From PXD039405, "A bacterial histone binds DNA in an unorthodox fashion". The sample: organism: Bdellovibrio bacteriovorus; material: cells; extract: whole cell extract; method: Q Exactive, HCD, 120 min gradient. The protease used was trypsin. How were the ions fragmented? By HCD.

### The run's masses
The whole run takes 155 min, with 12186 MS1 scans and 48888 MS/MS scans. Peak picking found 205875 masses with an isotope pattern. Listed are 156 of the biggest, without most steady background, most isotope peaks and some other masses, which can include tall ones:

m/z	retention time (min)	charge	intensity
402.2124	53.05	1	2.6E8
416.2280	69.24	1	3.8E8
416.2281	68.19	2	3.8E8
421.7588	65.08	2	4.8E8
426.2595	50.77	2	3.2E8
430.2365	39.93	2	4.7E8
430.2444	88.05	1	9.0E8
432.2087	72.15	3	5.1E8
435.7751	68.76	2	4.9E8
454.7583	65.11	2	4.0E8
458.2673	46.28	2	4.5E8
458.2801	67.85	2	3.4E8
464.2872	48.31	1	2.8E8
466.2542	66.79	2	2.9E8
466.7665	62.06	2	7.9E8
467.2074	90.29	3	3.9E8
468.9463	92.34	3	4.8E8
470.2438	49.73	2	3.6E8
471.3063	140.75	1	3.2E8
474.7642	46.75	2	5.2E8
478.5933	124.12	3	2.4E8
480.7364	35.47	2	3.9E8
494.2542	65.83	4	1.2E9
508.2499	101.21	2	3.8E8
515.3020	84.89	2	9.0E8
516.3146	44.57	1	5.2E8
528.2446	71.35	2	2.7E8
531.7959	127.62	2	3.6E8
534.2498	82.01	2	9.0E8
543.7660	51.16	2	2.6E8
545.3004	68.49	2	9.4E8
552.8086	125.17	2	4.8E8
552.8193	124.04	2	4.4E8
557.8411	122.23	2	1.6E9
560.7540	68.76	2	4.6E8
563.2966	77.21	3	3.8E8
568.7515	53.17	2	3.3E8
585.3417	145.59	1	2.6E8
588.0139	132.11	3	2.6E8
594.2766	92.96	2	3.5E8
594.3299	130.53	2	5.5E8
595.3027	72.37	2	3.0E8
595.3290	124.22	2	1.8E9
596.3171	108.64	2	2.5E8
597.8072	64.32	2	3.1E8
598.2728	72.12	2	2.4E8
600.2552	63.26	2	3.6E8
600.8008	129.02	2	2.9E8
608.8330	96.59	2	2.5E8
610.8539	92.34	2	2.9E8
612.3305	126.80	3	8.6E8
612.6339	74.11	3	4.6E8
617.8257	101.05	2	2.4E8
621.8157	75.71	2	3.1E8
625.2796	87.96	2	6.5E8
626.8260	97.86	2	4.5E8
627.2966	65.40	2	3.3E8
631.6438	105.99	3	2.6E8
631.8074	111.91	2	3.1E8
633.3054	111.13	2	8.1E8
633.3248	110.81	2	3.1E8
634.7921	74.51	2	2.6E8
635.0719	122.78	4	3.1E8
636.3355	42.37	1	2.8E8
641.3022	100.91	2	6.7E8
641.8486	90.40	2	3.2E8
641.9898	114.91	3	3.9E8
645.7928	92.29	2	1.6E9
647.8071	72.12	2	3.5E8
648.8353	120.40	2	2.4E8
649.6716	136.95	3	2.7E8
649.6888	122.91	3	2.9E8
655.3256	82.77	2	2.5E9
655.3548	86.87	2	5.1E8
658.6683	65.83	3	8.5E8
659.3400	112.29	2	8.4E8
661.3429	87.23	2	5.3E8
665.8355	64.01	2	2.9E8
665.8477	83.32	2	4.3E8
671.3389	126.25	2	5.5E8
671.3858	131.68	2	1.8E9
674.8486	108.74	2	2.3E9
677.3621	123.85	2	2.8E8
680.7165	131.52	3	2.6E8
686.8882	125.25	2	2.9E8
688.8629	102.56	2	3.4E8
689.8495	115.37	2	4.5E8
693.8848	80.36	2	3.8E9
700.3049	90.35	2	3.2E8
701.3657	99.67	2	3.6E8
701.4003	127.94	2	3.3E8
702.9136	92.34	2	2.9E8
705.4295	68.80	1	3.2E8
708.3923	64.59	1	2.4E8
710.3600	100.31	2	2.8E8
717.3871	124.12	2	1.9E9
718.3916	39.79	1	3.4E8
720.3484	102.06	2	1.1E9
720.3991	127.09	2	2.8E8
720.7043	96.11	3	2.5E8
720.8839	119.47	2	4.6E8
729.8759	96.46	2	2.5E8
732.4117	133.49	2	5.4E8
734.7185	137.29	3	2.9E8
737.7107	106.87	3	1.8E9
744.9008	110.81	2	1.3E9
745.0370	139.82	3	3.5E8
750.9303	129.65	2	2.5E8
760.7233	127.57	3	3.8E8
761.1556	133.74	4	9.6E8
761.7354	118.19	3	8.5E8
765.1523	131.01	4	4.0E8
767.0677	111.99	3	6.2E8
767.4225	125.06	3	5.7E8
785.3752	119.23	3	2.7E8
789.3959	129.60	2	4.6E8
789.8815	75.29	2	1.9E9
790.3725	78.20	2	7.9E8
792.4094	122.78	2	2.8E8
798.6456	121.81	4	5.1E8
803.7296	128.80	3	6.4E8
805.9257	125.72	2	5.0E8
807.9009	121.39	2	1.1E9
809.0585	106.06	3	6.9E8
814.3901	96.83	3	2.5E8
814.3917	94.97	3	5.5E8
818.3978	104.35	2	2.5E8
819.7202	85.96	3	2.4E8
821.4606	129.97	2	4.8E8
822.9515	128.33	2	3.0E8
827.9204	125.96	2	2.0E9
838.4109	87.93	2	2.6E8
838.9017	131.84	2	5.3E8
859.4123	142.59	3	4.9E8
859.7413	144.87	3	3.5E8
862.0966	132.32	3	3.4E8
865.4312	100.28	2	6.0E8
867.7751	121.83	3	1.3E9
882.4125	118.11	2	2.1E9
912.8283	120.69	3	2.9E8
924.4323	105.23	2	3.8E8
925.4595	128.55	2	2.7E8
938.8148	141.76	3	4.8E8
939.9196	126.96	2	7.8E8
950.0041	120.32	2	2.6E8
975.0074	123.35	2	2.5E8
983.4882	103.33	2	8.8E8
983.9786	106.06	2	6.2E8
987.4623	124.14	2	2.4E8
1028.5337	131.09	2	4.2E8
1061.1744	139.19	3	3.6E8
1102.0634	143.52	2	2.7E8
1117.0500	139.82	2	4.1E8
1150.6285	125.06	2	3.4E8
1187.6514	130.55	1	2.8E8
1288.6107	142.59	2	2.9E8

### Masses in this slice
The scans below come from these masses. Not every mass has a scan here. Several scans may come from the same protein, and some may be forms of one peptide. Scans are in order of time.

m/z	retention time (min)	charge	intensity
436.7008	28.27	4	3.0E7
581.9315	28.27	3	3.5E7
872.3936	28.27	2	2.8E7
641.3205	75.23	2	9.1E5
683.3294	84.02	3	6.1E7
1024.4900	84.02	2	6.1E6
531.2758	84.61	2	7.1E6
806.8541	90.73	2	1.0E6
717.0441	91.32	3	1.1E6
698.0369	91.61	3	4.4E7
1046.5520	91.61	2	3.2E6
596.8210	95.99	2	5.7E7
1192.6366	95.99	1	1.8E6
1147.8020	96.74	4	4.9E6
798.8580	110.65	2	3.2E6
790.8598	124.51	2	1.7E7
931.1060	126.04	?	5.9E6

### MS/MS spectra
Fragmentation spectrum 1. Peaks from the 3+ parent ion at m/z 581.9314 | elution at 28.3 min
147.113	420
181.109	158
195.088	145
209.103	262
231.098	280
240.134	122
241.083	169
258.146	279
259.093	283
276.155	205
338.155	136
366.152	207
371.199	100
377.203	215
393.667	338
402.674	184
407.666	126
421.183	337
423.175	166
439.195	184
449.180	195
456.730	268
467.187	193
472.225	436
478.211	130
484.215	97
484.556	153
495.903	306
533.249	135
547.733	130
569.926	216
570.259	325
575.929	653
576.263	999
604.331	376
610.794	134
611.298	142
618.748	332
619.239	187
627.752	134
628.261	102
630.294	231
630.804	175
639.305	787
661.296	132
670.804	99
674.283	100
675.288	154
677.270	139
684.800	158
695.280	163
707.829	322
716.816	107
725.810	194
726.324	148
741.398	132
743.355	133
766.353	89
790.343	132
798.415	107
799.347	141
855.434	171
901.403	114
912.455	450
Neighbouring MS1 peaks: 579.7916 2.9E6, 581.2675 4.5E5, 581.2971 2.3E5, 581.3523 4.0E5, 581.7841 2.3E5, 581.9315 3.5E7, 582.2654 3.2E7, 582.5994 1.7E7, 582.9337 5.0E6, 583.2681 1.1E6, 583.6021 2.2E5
Best candidate: EEAHGGGGHGGGHGGLTEK (confidence 0.99)
Source protein: Fibronectin type-III domain-containing protein (Bd3610, Q6MHD9)
Identified fragments:
147.113: y1+
276.155: y2+
377.203: y3+
604.331: y6+
741.398: y7+
371.199: y7++
798.415: y8+
855.434: y9+
912.455: y10+
456.730: y10++
610.794: y14++
639.305: y15++
707.829: y16++
472.225: y16+++
743.355: y17++
495.903: y17+++
259.093: b2+
467.187: b4+
695.280: b8+
627.752: b15++
799.347: b18++
258.146: y2-H2O+
630.294: y15-H2O++
241.083: b2-H2O+
449.180: b4-H2O+
677.270: b8-H2O+
407.666: b9-H2O++
618.748: b15-H2O++
675.288: b16-H2O++
725.810: b17-H2O++
790.343: b18-H2O++
231.098: a2+
439.195: a4+
575.929: precursor-H2O+++
576.263: precursor-NH3+++
181.109: AH-CO internal
195.088: HG internal
209.103: AH internal
611.298: y14++ isotope

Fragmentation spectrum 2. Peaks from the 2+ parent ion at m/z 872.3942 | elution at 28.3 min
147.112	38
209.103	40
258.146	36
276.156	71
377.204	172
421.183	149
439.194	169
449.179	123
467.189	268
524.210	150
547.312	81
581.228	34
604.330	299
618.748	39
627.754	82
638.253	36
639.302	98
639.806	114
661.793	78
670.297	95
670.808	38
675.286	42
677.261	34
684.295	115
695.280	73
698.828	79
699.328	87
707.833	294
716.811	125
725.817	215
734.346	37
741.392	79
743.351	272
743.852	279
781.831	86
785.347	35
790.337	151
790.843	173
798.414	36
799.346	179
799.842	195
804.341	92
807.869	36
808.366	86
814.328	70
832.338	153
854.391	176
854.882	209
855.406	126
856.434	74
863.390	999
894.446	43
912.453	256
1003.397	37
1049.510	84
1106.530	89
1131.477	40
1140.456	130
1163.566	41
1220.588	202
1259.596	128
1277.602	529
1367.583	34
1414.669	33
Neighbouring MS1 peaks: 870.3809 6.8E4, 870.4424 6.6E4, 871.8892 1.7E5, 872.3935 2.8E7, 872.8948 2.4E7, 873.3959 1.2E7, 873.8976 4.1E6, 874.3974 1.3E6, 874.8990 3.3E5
The same neutral mass as scan 1, in a different charge state and at about the same time. The peaks in common include that scan's y3+, y6+, y7+, y8+, y10+, y15++, y16++ and y17++.
Best candidate: EEAHGGGGHGGGHGGLTEK (confidence 0.99)
Source protein: Fibronectin type-III domain-containing protein (Bd3610, Q6MHD9)
Identified fragments:
147.112: y1+
276.156: y2+
377.204: y3+
547.312: y5+
604.330: y6+
741.392: y7+
798.414: y8+
912.453: y10+
1049.510: y11+
1106.530: y12+
1163.566: y13+
1220.588: y14+
1277.602: y15+
639.302: y15++
1414.669: y16+
707.833: y16++
743.351: y17++
807.869: y18++
467.189: b4+
524.210: b5+
581.228: b6+
638.253: b7+
695.280: b8+
832.338: b9+
1003.397: b12+
1140.456: b13+
627.754: b15++
1367.583: b16+
684.295: b16++
799.346: b18++
258.146: y2-H2O+
894.446: y10-H2O+
1259.596: y15-H2O+
698.828: y16-H2O++
699.328: y16-NH3++
734.346: y17-H2O++
449.179: b4-H2O+
677.261: b8-H2O+
814.328: b9-H2O+
618.748: b15-H2O++
675.286: b16-H2O++
725.817: b17-H2O++
790.337: b18-H2O++
439.194: a4+
804.341: a9+
863.390: precursor-H2O++
209.103: AH internal
639.806: y15++ isotope
743.852: y17++ isotope
790.843: b18-H2O++ isotope
799.842: b18++ isotope

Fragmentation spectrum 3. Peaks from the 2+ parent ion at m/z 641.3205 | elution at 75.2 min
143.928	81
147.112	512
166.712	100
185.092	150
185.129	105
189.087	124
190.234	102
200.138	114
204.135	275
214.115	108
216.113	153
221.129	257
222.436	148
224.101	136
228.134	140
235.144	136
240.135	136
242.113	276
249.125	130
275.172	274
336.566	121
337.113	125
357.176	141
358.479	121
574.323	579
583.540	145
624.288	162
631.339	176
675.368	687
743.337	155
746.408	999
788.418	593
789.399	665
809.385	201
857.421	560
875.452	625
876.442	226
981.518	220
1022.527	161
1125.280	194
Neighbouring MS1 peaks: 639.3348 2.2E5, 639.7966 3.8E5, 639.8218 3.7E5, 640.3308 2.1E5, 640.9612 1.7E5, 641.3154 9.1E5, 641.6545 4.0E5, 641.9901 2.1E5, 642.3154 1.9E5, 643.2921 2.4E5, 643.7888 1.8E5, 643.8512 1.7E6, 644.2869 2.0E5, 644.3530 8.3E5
Best candidate: GTTFEATGLEAGK (confidence 0.99)
Source protein: Fibronectin type-III domain-containing protein (Bd3610, Q6MHD9)
Identified fragments:
147.112: y1+
204.135: y2+
275.172: y3+
574.323: y6+
675.368: y7+
746.408: y8+
875.452: y9+
1022.527: y10+
242.113: b3-H2O+
221.129: TF-CO internal
249.125: TF internal

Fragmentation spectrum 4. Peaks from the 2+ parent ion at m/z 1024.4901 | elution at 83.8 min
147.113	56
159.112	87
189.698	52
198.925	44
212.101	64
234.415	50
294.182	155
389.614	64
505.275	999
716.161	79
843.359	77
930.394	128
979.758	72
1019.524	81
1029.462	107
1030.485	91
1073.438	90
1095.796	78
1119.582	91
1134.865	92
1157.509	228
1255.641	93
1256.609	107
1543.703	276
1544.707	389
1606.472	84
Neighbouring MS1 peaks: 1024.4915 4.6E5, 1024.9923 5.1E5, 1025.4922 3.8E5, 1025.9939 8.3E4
Best candidate: SVAGADEYHVQVATDPNFK (confidence 0.90)
Source protein: Fibronectin type-III domain-containing protein (Bd3610, Q6MHD9)
Identified fragments:
147.113: y1+
294.182: y2+
505.275: y4+
1019.524: y9+
1255.641: y11+
930.394: b9+
1029.462: b10+
1157.509: b11+
1256.609: b12+
1543.703: b15+
159.112: a2+
212.101: PN internal
1544.707: b15+ isotope

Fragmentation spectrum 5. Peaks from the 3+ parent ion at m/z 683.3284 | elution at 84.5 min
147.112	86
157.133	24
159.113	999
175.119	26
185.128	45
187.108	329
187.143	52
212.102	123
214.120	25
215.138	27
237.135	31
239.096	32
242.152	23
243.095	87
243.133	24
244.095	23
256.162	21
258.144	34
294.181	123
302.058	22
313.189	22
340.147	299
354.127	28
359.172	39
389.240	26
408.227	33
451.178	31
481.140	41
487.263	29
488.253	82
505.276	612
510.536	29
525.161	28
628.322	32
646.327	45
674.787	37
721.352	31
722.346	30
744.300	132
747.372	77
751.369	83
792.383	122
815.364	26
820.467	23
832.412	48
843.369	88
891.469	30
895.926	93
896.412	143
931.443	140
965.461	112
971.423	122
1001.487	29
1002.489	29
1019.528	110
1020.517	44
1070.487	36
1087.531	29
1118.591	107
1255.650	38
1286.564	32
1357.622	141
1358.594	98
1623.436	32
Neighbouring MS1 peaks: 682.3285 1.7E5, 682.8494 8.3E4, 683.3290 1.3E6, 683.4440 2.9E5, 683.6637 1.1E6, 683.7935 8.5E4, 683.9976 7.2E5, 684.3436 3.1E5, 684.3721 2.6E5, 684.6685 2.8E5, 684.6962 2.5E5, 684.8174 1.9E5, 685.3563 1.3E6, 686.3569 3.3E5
Same neutral mass as scan 4, at another charge. Recurring here: that scan's y1+, y2+, y4+, y9+ and y11+.
Best candidate: SVAGADEYHVQVATDPNFK (confidence 0.99)
Source protein: Fibronectin type-III domain-containing protein (Bd3610, Q6MHD9)
Identified fragments:
147.112: y1+
294.181: y2+
408.227: y3+
505.276: y4+
721.352: y6+
792.383: y7+
891.469: y8+
1019.528: y9+
1118.591: y10+
1255.650: y11+
628.322: y11++
895.926: y16++
931.443: y17++
187.108: b2+
258.144: b3+
488.253: y4-NH3+
1001.487: y9-H2O+
1002.489: y9-NH3+
159.113: a2+
212.102: PN internal
237.135: HV internal
244.095: GAD internal
359.172: PNF internal

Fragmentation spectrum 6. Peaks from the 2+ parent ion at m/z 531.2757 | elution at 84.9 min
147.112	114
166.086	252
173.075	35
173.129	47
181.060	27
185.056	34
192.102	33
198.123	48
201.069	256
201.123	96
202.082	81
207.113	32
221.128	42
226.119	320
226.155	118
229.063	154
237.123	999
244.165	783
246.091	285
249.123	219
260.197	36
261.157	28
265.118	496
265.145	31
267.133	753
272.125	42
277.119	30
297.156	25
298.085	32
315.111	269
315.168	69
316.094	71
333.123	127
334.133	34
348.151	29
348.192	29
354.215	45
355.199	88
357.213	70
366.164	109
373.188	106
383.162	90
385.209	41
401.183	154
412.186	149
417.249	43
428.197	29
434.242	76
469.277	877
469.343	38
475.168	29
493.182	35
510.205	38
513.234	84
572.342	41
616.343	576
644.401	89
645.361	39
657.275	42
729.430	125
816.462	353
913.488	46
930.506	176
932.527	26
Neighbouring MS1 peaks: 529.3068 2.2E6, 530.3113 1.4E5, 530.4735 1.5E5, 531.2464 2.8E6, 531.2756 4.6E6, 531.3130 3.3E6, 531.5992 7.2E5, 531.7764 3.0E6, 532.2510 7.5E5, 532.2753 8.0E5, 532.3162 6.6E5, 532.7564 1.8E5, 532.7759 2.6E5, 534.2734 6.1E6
Best candidate: MNSLFPQPK (confidence 0.99)
Source protein: Fibronectin type-III domain-containing protein (Bd3610, Q6MHD9)
Identified fragments:
147.112: y1+
244.165: y2+
469.277: y4+
616.343: y5+
729.430: y6+
816.462: y7+
930.506: y8+
246.091: b2+
333.123: b3+
226.155: y2-H2O+
354.215: y3-H2O+
355.199: y3-NH3+
229.063: b2-NH3+
315.111: b3-H2O+
316.094: b3-NH3+
428.197: b4-H2O+
173.129: SL-CO internal
198.123: PQ-CO internal
201.123: SL internal
202.082: NS internal
226.119: PQ internal
297.156: NSL-H2O internal
315.168: NSL internal
348.192: SLF internal
373.188: FPQ internal

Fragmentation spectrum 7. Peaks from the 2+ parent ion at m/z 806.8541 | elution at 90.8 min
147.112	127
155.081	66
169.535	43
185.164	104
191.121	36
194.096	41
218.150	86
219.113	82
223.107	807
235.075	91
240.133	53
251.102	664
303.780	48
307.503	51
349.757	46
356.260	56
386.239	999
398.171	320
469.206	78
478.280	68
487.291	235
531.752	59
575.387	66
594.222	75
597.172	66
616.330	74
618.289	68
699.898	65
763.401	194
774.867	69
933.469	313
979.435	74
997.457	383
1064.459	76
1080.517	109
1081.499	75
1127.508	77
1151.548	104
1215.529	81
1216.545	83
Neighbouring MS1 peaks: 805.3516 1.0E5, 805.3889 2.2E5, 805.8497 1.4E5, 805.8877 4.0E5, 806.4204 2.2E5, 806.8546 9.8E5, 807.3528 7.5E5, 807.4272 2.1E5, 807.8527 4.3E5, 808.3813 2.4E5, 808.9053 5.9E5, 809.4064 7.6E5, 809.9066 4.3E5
Best candidate: SYFAM[Oxidation]SM[Oxidation]FETPAAK (confidence 0.99)
Source protein: Fibronectin type-III domain-containing protein (Bd3610, Q6MHD9)
Identified fragments:
147.112: y1+
218.150: y2+
386.239: y4+
487.291: y5+
616.330: y6+
763.401: y7+
997.457: y9+
1215.529: y11+
251.102: b2+
398.171: b3+
469.206: b4+
933.469: y9-CH4SO+
223.107: a2+
219.113: FA internal
235.075: M[Oxidation]S internal
240.133: PAA internal

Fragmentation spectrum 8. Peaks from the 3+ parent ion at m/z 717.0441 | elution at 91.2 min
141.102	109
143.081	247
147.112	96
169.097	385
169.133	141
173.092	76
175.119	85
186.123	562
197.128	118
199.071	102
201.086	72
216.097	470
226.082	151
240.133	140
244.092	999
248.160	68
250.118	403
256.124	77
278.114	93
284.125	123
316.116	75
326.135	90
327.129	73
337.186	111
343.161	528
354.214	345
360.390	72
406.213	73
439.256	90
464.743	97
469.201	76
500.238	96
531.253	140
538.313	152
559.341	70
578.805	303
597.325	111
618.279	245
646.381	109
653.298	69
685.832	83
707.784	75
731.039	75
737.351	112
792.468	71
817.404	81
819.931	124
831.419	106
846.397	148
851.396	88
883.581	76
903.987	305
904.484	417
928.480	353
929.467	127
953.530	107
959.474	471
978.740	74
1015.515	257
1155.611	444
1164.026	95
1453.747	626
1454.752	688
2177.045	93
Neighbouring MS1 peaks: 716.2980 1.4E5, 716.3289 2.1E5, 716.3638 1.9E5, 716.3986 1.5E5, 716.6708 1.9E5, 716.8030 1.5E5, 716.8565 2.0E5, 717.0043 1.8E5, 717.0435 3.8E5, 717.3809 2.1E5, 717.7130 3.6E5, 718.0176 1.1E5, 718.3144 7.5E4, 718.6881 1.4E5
Best candidate: NEVPAK[Carbamidomethyl]PELVSPAYYTSVK (confidence 0.90)
Source protein: Fibronectin type-III domain-containing protein (Bd3610, Q6MHD9)
Identified fragments:
147.112: y1+
597.325: y5+
831.419: y7+
928.480: y8+
464.743: y8++
1015.515: y9+
1453.747: y13+
819.931: y14++
903.987: y16++
953.530: y17++
244.092: b2+
343.161: b3+
226.082: b2-H2O+
326.135: b3-NH3+
216.097: a2+
354.214: PAK[Carbamidomethyl] internal
439.256: PELV internal
904.484: y16++ isotope
1454.752: y13+ isotope

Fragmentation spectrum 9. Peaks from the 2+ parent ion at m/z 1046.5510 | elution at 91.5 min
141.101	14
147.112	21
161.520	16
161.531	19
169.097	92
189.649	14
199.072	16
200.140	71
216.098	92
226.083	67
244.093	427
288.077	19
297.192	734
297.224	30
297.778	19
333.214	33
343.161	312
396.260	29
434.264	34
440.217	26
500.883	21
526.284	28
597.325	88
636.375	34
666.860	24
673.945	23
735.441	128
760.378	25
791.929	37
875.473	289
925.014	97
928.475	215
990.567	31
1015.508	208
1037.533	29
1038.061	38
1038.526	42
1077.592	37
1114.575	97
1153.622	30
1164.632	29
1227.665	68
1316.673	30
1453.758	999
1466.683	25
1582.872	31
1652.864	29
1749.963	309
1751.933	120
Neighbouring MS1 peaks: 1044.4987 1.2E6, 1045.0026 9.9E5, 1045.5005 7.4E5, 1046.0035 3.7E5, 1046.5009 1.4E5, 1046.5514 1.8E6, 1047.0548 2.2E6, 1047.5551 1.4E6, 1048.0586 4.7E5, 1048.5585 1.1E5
Relative to scan 8, the neutral mass is about 57.02 Da lighter. Recurring here: scan 8's b2+, b3+, y1+, y5+, y8+, y9+ and y13+. Moved by the same mass, divided by the ion's charge: scan 8's y16++ to 875.473, y17++ to 925.014.
Best candidate: NEVPAKPELVSPAYYTSVK (confidence 0.99)
Source protein: Fibronectin type-III domain-containing protein (Bd3610, Q6MHD9)
Identified fragments:
147.112: y1+
333.214: y3+
434.264: y4+
597.325: y5+
760.378: y6+
928.475: y8+
1015.508: y9+
1114.575: y10+
1227.665: y11+
1453.758: y13+
1652.864: y15+
1749.963: y16+
875.473: y16++
925.014: y17++
244.093: b2+
343.161: b3+
440.217: b4+
1077.592: b10+
1164.632: b11+
666.860: b13++
226.083: b2-H2O+
216.098: a2+
1037.533: precursor-H2O++
141.101: PA-CO internal
169.097: PA internal
200.140: AK internal
297.192: PAK internal
396.260: VPAK internal
526.284: PELVS internal
636.375: PAKPEL internal

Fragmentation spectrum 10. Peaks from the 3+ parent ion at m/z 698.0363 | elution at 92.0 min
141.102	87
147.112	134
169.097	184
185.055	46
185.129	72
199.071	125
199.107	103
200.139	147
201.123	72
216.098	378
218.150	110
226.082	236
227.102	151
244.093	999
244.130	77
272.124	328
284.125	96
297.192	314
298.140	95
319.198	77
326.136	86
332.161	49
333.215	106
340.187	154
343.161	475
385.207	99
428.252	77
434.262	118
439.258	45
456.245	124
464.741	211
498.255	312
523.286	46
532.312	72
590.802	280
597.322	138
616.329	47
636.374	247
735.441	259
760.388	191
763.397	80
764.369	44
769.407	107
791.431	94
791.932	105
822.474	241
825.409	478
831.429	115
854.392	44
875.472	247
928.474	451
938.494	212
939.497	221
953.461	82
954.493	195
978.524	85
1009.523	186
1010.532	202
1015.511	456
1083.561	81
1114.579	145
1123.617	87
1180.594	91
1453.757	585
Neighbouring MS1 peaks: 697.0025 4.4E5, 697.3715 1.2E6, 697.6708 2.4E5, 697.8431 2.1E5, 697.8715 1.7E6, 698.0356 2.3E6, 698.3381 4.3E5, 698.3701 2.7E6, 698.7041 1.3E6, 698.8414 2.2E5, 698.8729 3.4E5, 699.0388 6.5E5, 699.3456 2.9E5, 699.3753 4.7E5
The same neutral mass as scan 9, at another charge. Recurring here: scan 9's y4+, y5+, y6+, y8+, y9+, y10+, y13+ and y16++.
Best candidate: NEVPAKPELVSPAYYTSVK (confidence 0.99)
Source protein: Fibronectin type-III domain-containing protein (Bd3610, Q6MHD9)
Identified fragments:
147.112: y1+
333.215: y3+
434.262: y4+
597.322: y5+
760.388: y6+
831.429: y7+
928.474: y8+
464.741: y8++
1015.511: y9+
1114.579: y10+
1453.757: y13+
791.431: y14++
875.472: y16++
244.093: b2+
343.161: b3+
978.524: b9+
226.082: b2-H2O+
326.136: b3-NH3+
216.098: a2+
141.102: PA-CO internal
169.097: PA internal
199.107: PE-CO internal
200.139: AK internal
227.102: PE internal
297.192: PAK internal
332.161: PAY internal
340.187: PEL internal
439.258: PELV internal
523.286: PAKPE internal
636.374: PAKPEL internal
791.932: y14++ isotope

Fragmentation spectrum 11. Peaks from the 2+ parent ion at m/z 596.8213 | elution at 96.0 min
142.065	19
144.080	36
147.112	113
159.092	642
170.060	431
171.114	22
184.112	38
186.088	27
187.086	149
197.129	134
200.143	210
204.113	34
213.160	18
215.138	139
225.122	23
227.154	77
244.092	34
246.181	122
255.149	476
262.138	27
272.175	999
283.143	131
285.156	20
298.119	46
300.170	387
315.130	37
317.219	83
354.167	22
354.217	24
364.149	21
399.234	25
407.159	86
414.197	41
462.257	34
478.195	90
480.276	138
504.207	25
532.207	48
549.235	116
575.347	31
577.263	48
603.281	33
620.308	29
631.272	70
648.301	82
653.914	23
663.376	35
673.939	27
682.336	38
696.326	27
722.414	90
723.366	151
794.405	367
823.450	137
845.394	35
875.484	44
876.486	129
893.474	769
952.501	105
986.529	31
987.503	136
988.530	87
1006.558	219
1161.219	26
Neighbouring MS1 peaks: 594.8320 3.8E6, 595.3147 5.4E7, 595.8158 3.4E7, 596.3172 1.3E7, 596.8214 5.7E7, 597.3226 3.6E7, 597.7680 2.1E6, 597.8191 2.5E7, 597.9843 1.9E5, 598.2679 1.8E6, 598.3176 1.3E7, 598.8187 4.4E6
Best candidate: WLVANEYAVK (confidence 0.99)
Source protein: Fibronectin type-III domain-containing protein (Bd3610, Q6MHD9)
Identified fragments:
147.112: y1+
246.181: y2+
317.219: y3+
480.276: y4+
723.366: y6+
794.405: y7+
893.474: y8+
1006.558: y9+
300.170: b2+
399.234: b3+
696.326: b6-NH3+
272.175: a2+
171.114: VA internal
186.088: AN internal
213.160: LV internal
244.092: NE internal
285.156: VAN internal
315.130: ANE internal
364.149: EYA internal
407.159: NEY internal
414.197: VANE internal
478.195: ANEY internal
159.092: imm(W)

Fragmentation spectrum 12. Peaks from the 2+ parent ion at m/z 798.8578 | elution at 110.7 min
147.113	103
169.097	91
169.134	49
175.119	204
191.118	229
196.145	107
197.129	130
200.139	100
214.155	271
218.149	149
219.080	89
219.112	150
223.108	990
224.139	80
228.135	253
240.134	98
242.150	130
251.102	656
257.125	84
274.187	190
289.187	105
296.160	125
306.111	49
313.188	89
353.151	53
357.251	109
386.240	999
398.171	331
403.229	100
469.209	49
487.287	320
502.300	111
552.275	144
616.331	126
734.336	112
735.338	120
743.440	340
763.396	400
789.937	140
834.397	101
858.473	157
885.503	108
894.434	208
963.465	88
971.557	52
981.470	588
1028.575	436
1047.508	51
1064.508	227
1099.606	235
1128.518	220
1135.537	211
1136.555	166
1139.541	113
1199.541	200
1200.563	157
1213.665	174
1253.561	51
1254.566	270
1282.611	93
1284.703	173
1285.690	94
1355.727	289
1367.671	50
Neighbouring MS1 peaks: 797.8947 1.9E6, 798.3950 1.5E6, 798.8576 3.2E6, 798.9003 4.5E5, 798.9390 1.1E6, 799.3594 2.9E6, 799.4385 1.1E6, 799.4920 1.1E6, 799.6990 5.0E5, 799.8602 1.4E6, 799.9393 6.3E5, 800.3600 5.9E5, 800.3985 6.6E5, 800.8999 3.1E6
Against scan 7, the neutral mass is about 15.99 Da lighter. The peaks in common include that scan's b3+, b4+, y1+, y2+, y4+, y5+, y6+ and y7+. Moved by the same mass: that scan's y9+ to 981.470, y11+ to 1199.541.
Best candidate: SYFAM[Oxidation]SMFETPAAK (confidence 0.99)
Source protein: Fibronectin type-III domain-containing protein (Bd3610, Q6MHD9)
Identified fragments:
147.113: y1+
218.149: y2+
289.187: y3+
386.240: y4+
487.287: y5+
616.331: y6+
763.396: y7+
894.434: y8+
981.470: y9+
1199.541: y11+
251.102: b2+
398.171: b3+
469.209: b4+
200.139: y2-H2O+
963.465: y9-H2O+
1064.508: y10-CH4SO+
1135.537: y11-CH4SO+
1282.611: y12-CH4SO+
223.108: a2+
169.097: PA internal
191.118: FA-CO internal
219.080: AM[Oxidation] internal
219.112: FA internal
240.134: PAA internal
306.111: AM[Oxidation]S internal
Likely interfering peptide: QIAANAGLDGAIVLDR, charge 2, m/z 798.94; its peaks: y1+ 175.119, b2+ 242.150, b3+ 313.188, y3+ 403.229, y4+ 502.300, y7+ 743.440, y9+ 971.557, y10+ 1028.575, y11+ 1099.606, y14+ 1355.727

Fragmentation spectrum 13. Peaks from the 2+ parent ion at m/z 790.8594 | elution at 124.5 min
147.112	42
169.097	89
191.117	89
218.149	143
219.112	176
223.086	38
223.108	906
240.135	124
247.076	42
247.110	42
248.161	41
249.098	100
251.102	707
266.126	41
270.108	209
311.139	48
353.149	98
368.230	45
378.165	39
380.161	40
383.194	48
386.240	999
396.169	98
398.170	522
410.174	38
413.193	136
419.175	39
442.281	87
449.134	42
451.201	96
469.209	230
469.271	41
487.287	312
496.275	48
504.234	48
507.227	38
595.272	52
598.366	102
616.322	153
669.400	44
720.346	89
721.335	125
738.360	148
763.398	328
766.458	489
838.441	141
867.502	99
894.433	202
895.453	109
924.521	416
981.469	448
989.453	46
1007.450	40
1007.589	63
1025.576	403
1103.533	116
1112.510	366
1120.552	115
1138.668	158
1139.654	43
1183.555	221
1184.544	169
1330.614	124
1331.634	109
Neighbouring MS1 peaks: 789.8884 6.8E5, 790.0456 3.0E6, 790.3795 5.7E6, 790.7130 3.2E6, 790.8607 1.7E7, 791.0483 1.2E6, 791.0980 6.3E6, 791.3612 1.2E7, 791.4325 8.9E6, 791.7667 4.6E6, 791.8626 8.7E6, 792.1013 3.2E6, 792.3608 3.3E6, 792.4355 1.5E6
Relative to scan 12, this peptide measures about 16.00 Da lighter. Shared peaks include that scan's b4+, y1+, y2+, y4+, y5+, y7+, y8+ and y9+. Moved by the same mass: that scan's y11+ to 1183.555.
Best candidate: SYFAMSMFETPAAK (confidence 0.99)
Source protein: Fibronectin type-III domain-containing protein (Bd3610, Q6MHD9)
Identified fragments:
147.112: y1+
218.149: y2+
386.240: y4+
487.287: y5+
763.398: y7+
894.433: y8+
981.469: y9+
1112.510: y10+
1183.555: y11+
1330.614: y12+
251.102: b2+
398.170: b3+
469.209: b4+
368.230: y4-H2O+
380.161: b3-H2O+
451.201: b4-H2O+
223.108: a2+
169.097: PA internal
191.117: FA-CO internal
219.112: FA internal
240.135: PAA internal
311.139: YF internal
378.165: FET internal
Likely interfering peptide: QHFPVEPGDLLLTGTPAGVGPIR, charge 3, m/z 791.10; its peaks: b2+ 266.126, b3+ 413.193, y6+ 598.366, y7+ 669.400, b6+ 738.360, y8+ 766.458, y9+ 867.502, y10+ 924.521, b9+ 1007.450, y11+ 1025.576

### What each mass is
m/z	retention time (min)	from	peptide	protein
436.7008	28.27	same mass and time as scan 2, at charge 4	EEAHGGGGHGGGHGGLTEK	Fibronectin type-III domain-containing protein (Q6MHD9)
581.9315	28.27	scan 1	EEAHGGGGHGGGHGGLTEK	Fibronectin type-III domain-containing protein (Q6MHD9)
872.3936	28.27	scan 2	EEAHGGGGHGGGHGGLTEK	Fibronectin type-III domain-containing protein (Q6MHD9)
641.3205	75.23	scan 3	GTTFEATGLEAGK	Fibronectin type-III domain-containing protein (Q6MHD9)
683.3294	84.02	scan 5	SVAGADEYHVQVATDPNFK	Fibronectin type-III domain-containing protein (Q6MHD9)
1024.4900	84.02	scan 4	SVAGADEYHVQVATDPNFK	Fibronectin type-III domain-containing protein (Q6MHD9)
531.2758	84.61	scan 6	MNSLFPQPK	Fibronectin type-III domain-containing protein (Q6MHD9)
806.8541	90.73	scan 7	SYFAM[Oxidation]SM[Oxidation]FETPAAK	Fibronectin type-III domain-containing protein (Q6MHD9)
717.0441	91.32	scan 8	NEVPAK[Carbamidomethyl]PELVSPAYYTSVK	Fibronectin type-III domain-containing protein (Q6MHD9)
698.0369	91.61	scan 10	NEVPAKPELVSPAYYTSVK	Fibronectin type-III domain-containing protein (Q6MHD9)
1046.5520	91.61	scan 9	NEVPAKPELVSPAYYTSVK	Fibronectin type-III domain-containing protein (Q6MHD9)
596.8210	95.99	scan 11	WLVANEYAVK	Fibronectin type-III domain-containing protein (Q6MHD9)
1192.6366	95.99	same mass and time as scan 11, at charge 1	WLVANEYAVK	Fibronectin type-III domain-containing protein (Q6MHD9)
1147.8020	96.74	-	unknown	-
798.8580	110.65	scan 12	SYFAM[Oxidation]SMFETPAAK	Fibronectin type-III domain-containing protein (Q6MHD9)
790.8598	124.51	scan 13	SYFAMSMFETPAAK	Fibronectin type-III domain-containing protein (Q6MHD9)
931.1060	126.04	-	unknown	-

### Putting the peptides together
- Scans 1, 2, 3, 4, 5, 6, 7, 8, 9, 10, 11, 12 and 13: 7 peptides of Fibronectin type-III domain-containing protein (Bd3610, Q6MHD9). These scans cover residues 23-50, 56-74, 84-125 and 145-158 of its 158 residues.